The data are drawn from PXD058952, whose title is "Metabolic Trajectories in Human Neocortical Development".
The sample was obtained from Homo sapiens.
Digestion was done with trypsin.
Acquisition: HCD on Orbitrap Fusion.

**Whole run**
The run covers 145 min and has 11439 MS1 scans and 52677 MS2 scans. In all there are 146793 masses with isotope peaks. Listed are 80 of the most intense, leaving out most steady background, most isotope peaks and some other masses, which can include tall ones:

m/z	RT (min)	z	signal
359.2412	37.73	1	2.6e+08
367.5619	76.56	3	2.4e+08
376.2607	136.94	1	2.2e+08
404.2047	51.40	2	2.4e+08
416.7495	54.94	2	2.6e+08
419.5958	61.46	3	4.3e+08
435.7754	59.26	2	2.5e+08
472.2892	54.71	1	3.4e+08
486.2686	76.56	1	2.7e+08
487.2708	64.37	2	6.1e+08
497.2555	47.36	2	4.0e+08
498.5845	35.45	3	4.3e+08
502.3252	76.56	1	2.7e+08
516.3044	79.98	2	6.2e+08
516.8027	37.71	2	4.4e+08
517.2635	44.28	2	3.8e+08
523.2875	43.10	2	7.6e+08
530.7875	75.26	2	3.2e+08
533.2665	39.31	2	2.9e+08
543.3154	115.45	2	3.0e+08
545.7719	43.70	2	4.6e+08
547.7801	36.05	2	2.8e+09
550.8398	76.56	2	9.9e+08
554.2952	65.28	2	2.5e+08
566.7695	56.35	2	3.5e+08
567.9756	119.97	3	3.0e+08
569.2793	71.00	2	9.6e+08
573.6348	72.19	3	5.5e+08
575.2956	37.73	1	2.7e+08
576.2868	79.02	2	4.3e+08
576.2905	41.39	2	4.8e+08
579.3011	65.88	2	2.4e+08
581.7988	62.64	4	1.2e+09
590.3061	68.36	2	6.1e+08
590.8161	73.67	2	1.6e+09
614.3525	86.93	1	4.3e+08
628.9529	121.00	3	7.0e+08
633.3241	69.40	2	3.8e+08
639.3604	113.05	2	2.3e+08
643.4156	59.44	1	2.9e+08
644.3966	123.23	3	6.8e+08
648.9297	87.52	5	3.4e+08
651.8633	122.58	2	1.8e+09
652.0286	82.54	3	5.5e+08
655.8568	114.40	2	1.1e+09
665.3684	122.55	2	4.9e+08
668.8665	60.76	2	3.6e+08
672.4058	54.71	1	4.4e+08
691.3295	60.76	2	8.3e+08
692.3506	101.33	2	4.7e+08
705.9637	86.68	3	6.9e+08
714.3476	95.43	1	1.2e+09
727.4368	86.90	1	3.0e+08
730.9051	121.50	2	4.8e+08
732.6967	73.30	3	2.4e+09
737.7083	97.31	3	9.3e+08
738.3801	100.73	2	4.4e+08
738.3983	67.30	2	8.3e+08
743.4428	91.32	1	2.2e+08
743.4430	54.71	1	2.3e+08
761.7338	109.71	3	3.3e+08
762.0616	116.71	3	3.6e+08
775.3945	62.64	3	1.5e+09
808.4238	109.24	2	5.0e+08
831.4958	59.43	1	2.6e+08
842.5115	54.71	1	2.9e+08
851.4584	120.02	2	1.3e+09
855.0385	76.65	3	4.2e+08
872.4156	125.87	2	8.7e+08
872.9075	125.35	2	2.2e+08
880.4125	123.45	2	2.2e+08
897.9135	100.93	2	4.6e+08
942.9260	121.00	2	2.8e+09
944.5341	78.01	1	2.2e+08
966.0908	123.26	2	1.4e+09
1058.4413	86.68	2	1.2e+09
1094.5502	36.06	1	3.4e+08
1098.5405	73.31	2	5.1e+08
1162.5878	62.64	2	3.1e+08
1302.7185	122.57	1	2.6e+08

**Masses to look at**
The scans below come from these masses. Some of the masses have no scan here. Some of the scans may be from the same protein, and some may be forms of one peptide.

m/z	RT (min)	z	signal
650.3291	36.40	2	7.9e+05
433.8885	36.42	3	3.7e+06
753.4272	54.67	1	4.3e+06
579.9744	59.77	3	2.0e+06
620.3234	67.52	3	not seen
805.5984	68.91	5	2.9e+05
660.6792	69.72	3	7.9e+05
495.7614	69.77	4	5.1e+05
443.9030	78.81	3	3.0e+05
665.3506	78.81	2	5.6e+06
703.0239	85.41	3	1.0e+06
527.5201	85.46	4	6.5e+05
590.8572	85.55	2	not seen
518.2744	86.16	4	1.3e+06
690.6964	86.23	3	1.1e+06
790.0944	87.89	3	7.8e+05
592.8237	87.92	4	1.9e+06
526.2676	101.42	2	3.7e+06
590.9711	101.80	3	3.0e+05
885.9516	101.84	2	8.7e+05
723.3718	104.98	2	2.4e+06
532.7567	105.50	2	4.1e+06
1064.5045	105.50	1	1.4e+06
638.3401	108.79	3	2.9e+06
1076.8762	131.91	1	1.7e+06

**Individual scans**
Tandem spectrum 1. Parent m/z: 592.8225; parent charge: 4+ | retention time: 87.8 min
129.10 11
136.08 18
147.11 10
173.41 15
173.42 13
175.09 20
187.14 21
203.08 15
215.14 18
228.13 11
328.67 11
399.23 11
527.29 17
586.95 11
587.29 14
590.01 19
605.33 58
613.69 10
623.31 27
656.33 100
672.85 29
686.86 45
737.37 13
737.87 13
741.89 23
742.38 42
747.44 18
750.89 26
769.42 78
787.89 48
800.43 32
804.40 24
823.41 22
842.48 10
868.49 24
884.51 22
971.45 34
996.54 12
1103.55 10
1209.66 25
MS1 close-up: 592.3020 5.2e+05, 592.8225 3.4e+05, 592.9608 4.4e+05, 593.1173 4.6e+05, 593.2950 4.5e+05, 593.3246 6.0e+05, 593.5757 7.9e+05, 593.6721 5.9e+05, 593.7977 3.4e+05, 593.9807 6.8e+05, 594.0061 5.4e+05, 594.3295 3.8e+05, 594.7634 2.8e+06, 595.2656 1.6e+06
Peak annotations:
147.11,y1
747.44,y6
1209.66,y10
605.33,y10++
686.86,y11++
750.89,y12++
800.43,y13++
399.23,b3
527.29,b4
656.33,b5
328.67,b5++
769.42,b6
868.49,b7
996.54,b8
129.10,y1-H2O
741.89,y12-H2O++
742.38,y12-NH3++
228.13,int VQ
136.08,Imm-Y
Putative IDs:
1) RELQELVQYPVEHPDKFLK (0.99)
From: Transitional endoplasmic reticulum ATPase (VCP, P55072)

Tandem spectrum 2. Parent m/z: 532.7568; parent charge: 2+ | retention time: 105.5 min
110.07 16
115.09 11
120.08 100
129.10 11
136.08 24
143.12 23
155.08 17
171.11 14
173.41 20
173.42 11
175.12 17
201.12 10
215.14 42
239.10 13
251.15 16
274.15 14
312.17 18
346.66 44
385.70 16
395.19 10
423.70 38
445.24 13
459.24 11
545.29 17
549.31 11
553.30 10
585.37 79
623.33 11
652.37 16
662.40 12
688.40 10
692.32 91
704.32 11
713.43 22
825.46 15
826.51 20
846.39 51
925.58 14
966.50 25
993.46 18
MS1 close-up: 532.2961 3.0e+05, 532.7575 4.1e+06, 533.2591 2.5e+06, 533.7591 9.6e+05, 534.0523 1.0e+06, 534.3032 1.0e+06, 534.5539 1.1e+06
Peak annotations:
692.32,y7
346.66,y7++
993.46,y10
171.11,b2
129.10,y1-H2O
143.12,a2
274.15,a3
Putative IDs:
1) AVMAGSSGEQK (0.90)
From: Xin actin-binding repeat-containing protein 2 (XIRP2, A4UGR9)

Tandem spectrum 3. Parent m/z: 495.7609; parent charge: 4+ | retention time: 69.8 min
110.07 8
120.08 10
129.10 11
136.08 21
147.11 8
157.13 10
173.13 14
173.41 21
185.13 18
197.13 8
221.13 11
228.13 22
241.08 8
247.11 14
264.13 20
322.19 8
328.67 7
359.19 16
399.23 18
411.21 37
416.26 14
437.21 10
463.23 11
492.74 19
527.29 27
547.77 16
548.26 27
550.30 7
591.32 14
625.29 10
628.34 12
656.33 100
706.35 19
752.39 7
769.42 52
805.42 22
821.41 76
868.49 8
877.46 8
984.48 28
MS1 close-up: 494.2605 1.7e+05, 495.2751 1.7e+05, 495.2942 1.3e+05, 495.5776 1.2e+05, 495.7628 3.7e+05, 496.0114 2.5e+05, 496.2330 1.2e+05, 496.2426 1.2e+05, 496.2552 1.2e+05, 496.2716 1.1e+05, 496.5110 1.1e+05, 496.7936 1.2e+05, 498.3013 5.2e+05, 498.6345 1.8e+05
Compared with scan 1, the neutral mass is about 388.25 Da lighter. The peaks in common include scan 1's b3, b4, b5, b5++, b6, b7 and y1. Shifted by that mass, divided by the ion's charge: that scan's y6 to 359.19 (y3 here), y10 to 821.41 (y7 here), y10++ to 411.21 (y7++ here), y11++ to 492.74 (y8++ here).
Peak annotations:
147.11,y1
359.19,y3
625.29,y5
821.41,y7
411.21,y7++
984.48,y8
492.74,y8++
399.23,b3
527.29,b4
656.33,b5
328.67,b5++
769.42,b6
868.49,b7
129.10,y1-H2O
706.35,y6-H2O
547.77,y9-H2O++
548.26,y9-NH3++
752.39,b6-NH3
628.34,a5
197.13,int PV
228.13,int VQ
463.23,int PVEH
110.07,Imm-H
136.08,Imm-Y
Putative IDs:
1) RELQELVQYPVEHPDK (0.99)
From: Transitional endoplasmic reticulum ATPase (VCP, P55072)

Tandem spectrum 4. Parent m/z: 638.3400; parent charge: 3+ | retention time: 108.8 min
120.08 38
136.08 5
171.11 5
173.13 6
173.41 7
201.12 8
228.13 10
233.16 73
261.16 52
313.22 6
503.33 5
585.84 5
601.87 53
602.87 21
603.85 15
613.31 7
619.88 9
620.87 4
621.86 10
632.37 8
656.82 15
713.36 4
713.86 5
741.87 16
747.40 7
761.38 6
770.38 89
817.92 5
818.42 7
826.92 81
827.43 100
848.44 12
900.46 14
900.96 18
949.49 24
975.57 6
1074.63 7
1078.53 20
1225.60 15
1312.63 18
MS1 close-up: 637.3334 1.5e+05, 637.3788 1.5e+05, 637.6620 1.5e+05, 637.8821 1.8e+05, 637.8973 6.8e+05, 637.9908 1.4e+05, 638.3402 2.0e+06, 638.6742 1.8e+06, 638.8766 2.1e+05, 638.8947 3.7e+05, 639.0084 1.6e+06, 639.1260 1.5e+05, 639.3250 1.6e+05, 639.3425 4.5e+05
Peak annotations:
949.49,y8
1078.53,y9
228.13,b2
120.08,Imm-F
Putative IDs:
1) INSFLEKEGM[+15.9949]EKIAER at M+3 (0.30)
From: S1 RNA-binding domain-containing protein 1 (SRBD1, Q8N5C6), if the peptide is right

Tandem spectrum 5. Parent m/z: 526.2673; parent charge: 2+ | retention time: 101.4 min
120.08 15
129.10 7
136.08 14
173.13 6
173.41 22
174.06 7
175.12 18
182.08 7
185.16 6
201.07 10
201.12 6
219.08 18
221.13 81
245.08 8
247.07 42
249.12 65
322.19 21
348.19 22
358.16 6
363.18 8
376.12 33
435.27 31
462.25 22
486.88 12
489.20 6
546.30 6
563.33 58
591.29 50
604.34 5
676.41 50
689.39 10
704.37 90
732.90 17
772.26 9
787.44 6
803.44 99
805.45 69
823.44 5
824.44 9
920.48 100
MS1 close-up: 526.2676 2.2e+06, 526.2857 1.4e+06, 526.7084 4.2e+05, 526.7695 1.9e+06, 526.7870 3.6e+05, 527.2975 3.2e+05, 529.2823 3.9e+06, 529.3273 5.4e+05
Peak annotations:
175.12,y1
322.19,y2
435.27,y3
563.33,y4
676.41,y5
805.45,y6
920.48,y7
247.07,b2
376.12,b3
489.20,b4
546.30,y4-NH3
787.44,y6-H2O
219.08,a2
245.08,int DE
358.16,int DEL
120.08,Imm-F
Putative IDs:
1) MDELQLFR (0.99)
From: Transitional endoplasmic reticulum ATPase (VCP, P55072)
Likely co-fragmented peptide: TFVLEVMGR/2 at m/z 526.29, with b2 249.12, b3 348.19, y3 363.18, y4 462.25, y5 591.29, b6 689.39, y6 704.37, y7 803.44

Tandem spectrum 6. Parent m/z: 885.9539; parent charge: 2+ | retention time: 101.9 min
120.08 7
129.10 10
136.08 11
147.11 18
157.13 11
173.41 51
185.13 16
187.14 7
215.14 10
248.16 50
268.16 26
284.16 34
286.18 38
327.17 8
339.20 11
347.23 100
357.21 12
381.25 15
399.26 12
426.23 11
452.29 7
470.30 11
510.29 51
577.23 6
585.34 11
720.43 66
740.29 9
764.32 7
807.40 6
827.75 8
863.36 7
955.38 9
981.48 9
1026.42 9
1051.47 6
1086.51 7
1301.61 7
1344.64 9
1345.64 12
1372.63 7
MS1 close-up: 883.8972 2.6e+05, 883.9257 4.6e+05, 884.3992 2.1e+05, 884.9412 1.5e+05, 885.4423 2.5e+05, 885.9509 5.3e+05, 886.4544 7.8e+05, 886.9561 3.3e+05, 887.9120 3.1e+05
Peak annotations:
147.11,y1
248.16,y2
347.23,y3
510.29,y4
720.43,y6
1086.51,y9
1301.61,y11
1372.63,y12
185.13,b2
286.18,b3
399.26,b4
470.30,b5
1051.47,b10
129.10,y1-H2O
268.16,b3-H2O
381.25,b4-H2O
452.29,b5-H2O
157.13,a2
187.14,int IT-CO
215.14,int IT
136.08,Imm-Y
Putative IDs:
1) AITIASQTNC[+47.9847]PLYVTK (0.85)
From: Dihydropyrimidinase-related protein 3 (DPYSL3, Q14195)

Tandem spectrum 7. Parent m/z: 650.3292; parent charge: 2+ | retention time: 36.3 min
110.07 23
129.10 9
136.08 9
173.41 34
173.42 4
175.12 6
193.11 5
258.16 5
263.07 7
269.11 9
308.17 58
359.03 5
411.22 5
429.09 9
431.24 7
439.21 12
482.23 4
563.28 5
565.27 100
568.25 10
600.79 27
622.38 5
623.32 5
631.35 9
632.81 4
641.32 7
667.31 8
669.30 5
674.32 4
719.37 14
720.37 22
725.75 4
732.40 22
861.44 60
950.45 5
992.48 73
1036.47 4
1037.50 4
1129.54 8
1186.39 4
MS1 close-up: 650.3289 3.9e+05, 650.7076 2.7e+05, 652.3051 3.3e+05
Peak annotations:
175.12,y1
431.24,y4
631.35,y6
732.40,y7
861.44,y8
992.48,y9
1129.54,y10
565.27,y10++
600.79,y11++
308.17,b3
439.21,b4
568.25,b5
669.30,b6
411.22,a4
641.32,precursor-H2O++
269.11,int HM
110.07,Imm-H
Putative IDs:
1) VAHMETSLGQAR (0.99)
From: Nestin (NES, P48681)

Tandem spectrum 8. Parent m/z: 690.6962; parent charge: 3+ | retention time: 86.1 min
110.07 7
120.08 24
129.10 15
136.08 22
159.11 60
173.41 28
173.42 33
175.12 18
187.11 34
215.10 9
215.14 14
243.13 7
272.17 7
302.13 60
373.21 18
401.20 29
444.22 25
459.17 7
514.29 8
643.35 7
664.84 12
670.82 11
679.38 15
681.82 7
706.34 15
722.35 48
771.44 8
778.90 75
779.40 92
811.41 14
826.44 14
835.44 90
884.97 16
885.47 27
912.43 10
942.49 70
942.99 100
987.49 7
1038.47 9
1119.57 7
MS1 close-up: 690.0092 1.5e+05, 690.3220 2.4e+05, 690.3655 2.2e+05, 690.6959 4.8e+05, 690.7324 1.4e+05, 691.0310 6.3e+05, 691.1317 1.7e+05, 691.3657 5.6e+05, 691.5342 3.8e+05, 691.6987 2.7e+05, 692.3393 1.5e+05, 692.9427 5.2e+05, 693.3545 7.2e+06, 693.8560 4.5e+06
Peak annotations:
175.12,y1
444.22,y4
643.35,y6
771.44,y7
664.84,y12++
722.35,y13++
778.90,y14++
835.44,y15++
884.97,y16++
942.49,y17++
187.11,b2
302.13,b3
401.20,b4
514.29,b5
159.11,a2
373.21,a4
215.10,int VD
459.17,int LDDD
779.40,y14++ iso1
885.47,y16++ iso1
942.99,y17++ iso1
Putative IDs:
1) SVDVILDDDLVDKAKPGDR (0.99)
From: DNA replication licensing factor MCM3 (MCM3, P25205)

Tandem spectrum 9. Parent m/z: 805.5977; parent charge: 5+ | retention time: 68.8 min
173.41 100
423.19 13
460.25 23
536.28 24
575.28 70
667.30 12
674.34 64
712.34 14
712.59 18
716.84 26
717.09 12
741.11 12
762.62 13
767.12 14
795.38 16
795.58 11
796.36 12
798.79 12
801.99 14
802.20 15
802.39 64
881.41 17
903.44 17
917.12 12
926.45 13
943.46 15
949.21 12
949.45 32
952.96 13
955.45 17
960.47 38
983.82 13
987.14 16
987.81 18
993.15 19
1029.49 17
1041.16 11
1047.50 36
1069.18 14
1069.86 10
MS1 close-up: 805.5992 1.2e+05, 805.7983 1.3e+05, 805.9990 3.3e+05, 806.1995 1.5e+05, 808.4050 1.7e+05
Peak annotations:
460.25,y4
575.28,y5
674.34,y6
802.39,y7
903.44,y8
960.47,y9
1047.50,y10
667.30,b14++
926.45,b27+++
955.45,b28+++
993.15,b29+++
1041.16,b31+++
1029.49,y10-H2O
423.19,b6-H3PO4
881.41,b11-H3PO4
801.99,precursor-H2O^5
Putative IDs:
1) GGT[+79.9663]PAGSARGSPTRPNPPVRNLHQSGFSLSGTQVDEGVR (0.45)
2) GGTPAGSARGS[+79.9663]PTRPNPPVRNLHQSGFSLSGTQVDEGVR (0.30)
3) GGTPAGS[+79.9663]ARGSPTRPNPPVRNLHQSGFSLSGTQVDEGVR (0.05)
The doubt is over which residue is modified.
From: Dihydropyrimidinase-related protein 3 (DPYSL3, Q14195)

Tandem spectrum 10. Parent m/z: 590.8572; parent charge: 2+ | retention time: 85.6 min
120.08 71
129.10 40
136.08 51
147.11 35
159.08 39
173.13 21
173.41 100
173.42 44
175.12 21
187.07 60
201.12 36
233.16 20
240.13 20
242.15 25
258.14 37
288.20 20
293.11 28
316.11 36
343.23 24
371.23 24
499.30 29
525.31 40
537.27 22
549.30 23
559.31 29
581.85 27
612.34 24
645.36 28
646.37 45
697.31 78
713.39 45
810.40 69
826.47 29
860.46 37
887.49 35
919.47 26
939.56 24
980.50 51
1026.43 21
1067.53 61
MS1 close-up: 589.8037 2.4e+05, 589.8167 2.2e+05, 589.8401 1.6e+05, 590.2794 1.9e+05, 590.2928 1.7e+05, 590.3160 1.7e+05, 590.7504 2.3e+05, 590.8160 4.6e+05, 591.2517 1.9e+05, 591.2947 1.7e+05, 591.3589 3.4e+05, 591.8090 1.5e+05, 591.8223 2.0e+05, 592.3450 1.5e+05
Peak annotations:
175.12,y1
525.31,y5
612.34,y6
713.39,y7
826.47,y8
939.56,y9
242.15,b2
581.85,precursor-H2O++
Putative IDs:
1) QLLLTSPVPGR (0.99)
From: S1 RNA-binding domain-containing protein 1 (SRBD1, Q8N5C6)
Likely co-fragmented peptide: ISGLIYEETR/2 at m/z 590.82, with b2 201.12, b3 258.14, b4 371.23, y5 697.31, y6 810.40, y8 980.50, y9 1067.53

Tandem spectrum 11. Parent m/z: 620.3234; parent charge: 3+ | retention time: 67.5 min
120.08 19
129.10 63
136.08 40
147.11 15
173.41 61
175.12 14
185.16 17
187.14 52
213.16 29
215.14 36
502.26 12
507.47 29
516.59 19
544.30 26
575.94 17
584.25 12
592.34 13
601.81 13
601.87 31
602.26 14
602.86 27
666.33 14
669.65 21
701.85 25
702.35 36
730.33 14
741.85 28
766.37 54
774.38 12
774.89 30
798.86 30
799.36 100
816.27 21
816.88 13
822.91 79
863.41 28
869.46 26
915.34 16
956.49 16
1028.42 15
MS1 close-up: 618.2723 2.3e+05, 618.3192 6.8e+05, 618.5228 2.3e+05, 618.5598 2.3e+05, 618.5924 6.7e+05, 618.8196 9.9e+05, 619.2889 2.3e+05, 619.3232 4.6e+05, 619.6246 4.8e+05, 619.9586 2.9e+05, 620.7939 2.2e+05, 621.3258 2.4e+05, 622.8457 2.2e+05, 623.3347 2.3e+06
Peak annotations:
147.11,y1
502.26,y6
544.30,y11++
601.81,y12++
666.33,y13++
701.85,y14++
766.37,y15++
822.91,y16++
215.14,b2
129.10,y1-H2O
187.14,a2
702.35,y14++ iso1
Putative IDs:
1) TLLEAEN[+0.9840]SRLQTPGGGSK (0.85)
From: Nestin (NES, P48681)

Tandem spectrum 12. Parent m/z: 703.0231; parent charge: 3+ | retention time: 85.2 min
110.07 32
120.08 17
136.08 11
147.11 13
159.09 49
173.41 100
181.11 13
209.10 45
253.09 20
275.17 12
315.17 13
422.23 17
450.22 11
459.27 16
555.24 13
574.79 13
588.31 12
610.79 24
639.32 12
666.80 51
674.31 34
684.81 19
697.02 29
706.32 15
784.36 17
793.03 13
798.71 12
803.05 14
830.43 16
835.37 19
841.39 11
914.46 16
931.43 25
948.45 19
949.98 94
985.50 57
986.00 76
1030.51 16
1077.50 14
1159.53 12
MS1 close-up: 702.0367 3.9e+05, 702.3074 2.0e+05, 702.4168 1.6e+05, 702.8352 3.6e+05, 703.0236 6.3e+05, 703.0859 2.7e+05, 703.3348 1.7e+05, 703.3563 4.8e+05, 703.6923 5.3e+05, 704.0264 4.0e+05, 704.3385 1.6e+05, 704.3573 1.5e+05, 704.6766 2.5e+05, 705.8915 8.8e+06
Peak annotations:
459.27,y5
588.31,y6
830.43,y8
1030.51,y10
914.46,y17++
949.98,y18++
985.50,y19++
209.10,b2
574.79,b11++
639.32,b12++
181.11,a2
697.02,precursor-H2O+++
110.07,Imm-H
986.00,y19++ iso1
Putative IDs:
1) HAAEVARDNLAEELEGVAGR (0.90)
From: Nestin (NES, P48681)

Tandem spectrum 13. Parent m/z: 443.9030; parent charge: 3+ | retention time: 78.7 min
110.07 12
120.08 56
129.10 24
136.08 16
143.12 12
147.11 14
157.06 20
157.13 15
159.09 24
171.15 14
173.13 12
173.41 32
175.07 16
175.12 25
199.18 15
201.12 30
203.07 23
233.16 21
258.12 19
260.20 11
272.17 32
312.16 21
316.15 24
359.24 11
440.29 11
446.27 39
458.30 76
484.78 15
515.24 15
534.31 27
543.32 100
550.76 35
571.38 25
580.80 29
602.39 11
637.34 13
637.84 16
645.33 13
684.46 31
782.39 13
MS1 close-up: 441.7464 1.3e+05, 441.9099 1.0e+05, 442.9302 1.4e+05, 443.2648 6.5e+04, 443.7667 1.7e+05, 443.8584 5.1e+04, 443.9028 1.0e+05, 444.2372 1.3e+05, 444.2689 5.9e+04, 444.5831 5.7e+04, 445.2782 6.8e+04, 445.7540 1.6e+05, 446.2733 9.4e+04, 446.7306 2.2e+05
Peak annotations:
175.12,y1
359.24,y3
446.27,y4
543.32,y5
272.17,y5++
258.12,b2
159.09,Imm-W
Putative IDs:
1) WALSQSNPSALR (0.90)
From: Transitional endoplasmic reticulum ATPase (VCP, P55072)

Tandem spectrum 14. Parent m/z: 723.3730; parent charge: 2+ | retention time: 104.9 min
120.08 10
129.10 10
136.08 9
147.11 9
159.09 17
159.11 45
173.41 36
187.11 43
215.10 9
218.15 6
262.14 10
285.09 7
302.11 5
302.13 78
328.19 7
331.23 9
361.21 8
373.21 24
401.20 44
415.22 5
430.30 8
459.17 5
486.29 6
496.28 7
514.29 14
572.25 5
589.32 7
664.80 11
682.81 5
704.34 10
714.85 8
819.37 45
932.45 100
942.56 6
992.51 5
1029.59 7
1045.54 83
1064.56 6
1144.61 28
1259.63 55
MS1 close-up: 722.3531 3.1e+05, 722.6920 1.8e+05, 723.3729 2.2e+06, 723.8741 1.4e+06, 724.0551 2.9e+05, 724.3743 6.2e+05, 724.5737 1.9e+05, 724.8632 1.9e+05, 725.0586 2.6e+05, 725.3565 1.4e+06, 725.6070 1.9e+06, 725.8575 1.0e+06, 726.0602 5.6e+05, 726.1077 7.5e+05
Against scan 8, the neutral mass is about 624.34 Da lighter. The peaks in common include that scan's b2, b3, b4 and b5. Shifted by that mass: scan 8's y7 to 147.11 (y1 here).
Peak annotations:
147.11,y1
262.14,y2
361.21,y3
589.32,y5
704.34,y6
819.37,y7
932.45,y8
1045.54,y9
1144.61,y10
1259.63,y11
187.11,b2
302.13,b3
401.20,b4
514.29,b5
129.10,y1-H2O
496.28,b5-H2O
159.11,a2
373.21,a4
486.29,a5
714.85,precursor-NH3++
215.10,int VD
328.19,int DVI
459.17,int LDDD
Putative IDs:
1) SVDVILDDDLVDK (0.99)
From: DNA replication licensing factor MCM3 (MCM3, P25205)

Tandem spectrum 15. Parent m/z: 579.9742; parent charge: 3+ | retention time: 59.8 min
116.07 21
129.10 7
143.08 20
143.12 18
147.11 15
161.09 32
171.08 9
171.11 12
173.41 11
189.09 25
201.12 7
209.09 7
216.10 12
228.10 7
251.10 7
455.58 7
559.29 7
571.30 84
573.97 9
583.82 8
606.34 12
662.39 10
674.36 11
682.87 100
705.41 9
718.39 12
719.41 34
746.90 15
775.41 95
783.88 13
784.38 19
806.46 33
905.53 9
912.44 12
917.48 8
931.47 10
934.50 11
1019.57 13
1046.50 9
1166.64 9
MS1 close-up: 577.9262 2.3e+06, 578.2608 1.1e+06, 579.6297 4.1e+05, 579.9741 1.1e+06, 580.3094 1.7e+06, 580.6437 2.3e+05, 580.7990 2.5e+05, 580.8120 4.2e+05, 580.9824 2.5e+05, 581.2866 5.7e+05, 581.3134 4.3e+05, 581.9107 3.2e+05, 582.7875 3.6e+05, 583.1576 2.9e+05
Peak annotations: none made
Putative IDs: no reliable match

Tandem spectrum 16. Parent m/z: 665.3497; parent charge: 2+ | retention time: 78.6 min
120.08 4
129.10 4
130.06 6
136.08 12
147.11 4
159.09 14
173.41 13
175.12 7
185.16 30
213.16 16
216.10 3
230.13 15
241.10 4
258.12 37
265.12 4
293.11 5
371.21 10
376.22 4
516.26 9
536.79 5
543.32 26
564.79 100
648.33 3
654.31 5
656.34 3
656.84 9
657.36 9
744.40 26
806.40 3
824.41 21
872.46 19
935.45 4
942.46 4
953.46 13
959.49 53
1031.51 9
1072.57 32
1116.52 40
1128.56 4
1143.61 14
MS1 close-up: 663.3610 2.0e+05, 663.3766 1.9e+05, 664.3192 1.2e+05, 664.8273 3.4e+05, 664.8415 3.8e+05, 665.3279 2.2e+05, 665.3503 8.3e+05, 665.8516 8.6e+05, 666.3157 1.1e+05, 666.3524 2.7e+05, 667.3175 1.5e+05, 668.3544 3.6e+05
Same neutral mass as scan 13, in a different charge state and at about the same time. The peaks in common include scan 13's b2, y1 and y5.
Peak annotations:
175.12,y1
543.32,y5
657.36,y6
744.40,y7
872.46,y8
959.49,y9
1072.57,y10
536.79,y10++
1143.61,y11
258.12,b2
371.21,b3
942.46,y9-NH3
230.13,a2
656.34,precursor-H2O++
656.84,precursor-NH3++
216.10,int SQ
159.09,Imm-W
Putative IDs:
1) WALSQSNPSALR (0.99)
From: Transitional endoplasmic reticulum ATPase (VCP, P55072)

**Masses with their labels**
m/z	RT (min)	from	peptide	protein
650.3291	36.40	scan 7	VAHMETSLGQAR	NES
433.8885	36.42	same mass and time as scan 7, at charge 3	VAHMETSLGQAR	NES
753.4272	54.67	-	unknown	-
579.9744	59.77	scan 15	unknown	-
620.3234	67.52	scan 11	TLLEAEN[+0.9840]SRLQTPGGGSK	NES
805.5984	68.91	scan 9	GGT[+79.9663]PAGSARGSPTRPNPPVRNLHQSGFSLSGTQVDEGVR (site uncertain)	DPYSL3
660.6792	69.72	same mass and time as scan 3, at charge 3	RELQELVQYPVEHPDK	VCP
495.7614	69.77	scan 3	RELQELVQYPVEHPDK	VCP
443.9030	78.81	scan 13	WALSQSNPSALR	VCP
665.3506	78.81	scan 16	WALSQSNPSALR	VCP
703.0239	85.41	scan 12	HAAEVARDNLAEELEGVAGR	NES
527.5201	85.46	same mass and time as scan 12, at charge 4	HAAEVARDNLAEELEGVAGR	NES
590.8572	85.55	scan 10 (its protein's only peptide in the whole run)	QLLLTSPVPGR	SRBD1 (rests on one peptide)
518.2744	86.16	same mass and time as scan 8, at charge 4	SVDVILDDDLVDKAKPGDR	MCM3
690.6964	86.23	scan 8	SVDVILDDDLVDKAKPGDR	MCM3
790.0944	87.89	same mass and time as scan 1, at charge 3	RELQELVQYPVEHPDKFLK	VCP
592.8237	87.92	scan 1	RELQELVQYPVEHPDKFLK	VCP
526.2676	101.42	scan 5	MDELQLFR	VCP
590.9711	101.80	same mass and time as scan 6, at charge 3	AITIASQTNC[+47.9847]PLYVTK	DPYSL3
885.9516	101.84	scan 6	AITIASQTNC[+47.9847]PLYVTK	DPYSL3
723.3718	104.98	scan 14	SVDVILDDDLVDK	MCM3
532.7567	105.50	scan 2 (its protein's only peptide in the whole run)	AVMAGSSGEQK	XIRP2 (rests on one peptide)
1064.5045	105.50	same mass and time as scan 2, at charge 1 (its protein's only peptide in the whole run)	AVMAGSSGEQK	XIRP2 (rests on one peptide)
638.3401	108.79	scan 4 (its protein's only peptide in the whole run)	INSFLEKEGM[+15.9949]EKIAER at M+3 (only a guess)	SRBD1, if the peptide is right (rests on one peptide)
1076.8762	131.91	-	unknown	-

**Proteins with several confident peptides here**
- Scans 1, 3, 5, 13 and 16: 4 peptides of Transitional endoplasmic reticulum ATPase (VCP, P55072). These scans cover residues 46-53, 454-465 and 487-505 of its 806 residues.
- Scans 6 and 9: 2 peptides of Dihydropyrimidinase-related protein 3 (DPYSL3, Q14195). These scans cover residues 239-254 and 512-550 of its 570 residues.
- Scans 7, 11 and 12: 3 peptides of Nestin (NES, P48681). These scans cover residues 75-94, 197-208 and 304-321 of its 1621 residues.
- Scans 8 and 14: 2 peptides of DNA replication licensing factor MCM3 (MCM3, P25205). These scans cover residues 216-234 of its 808 residues.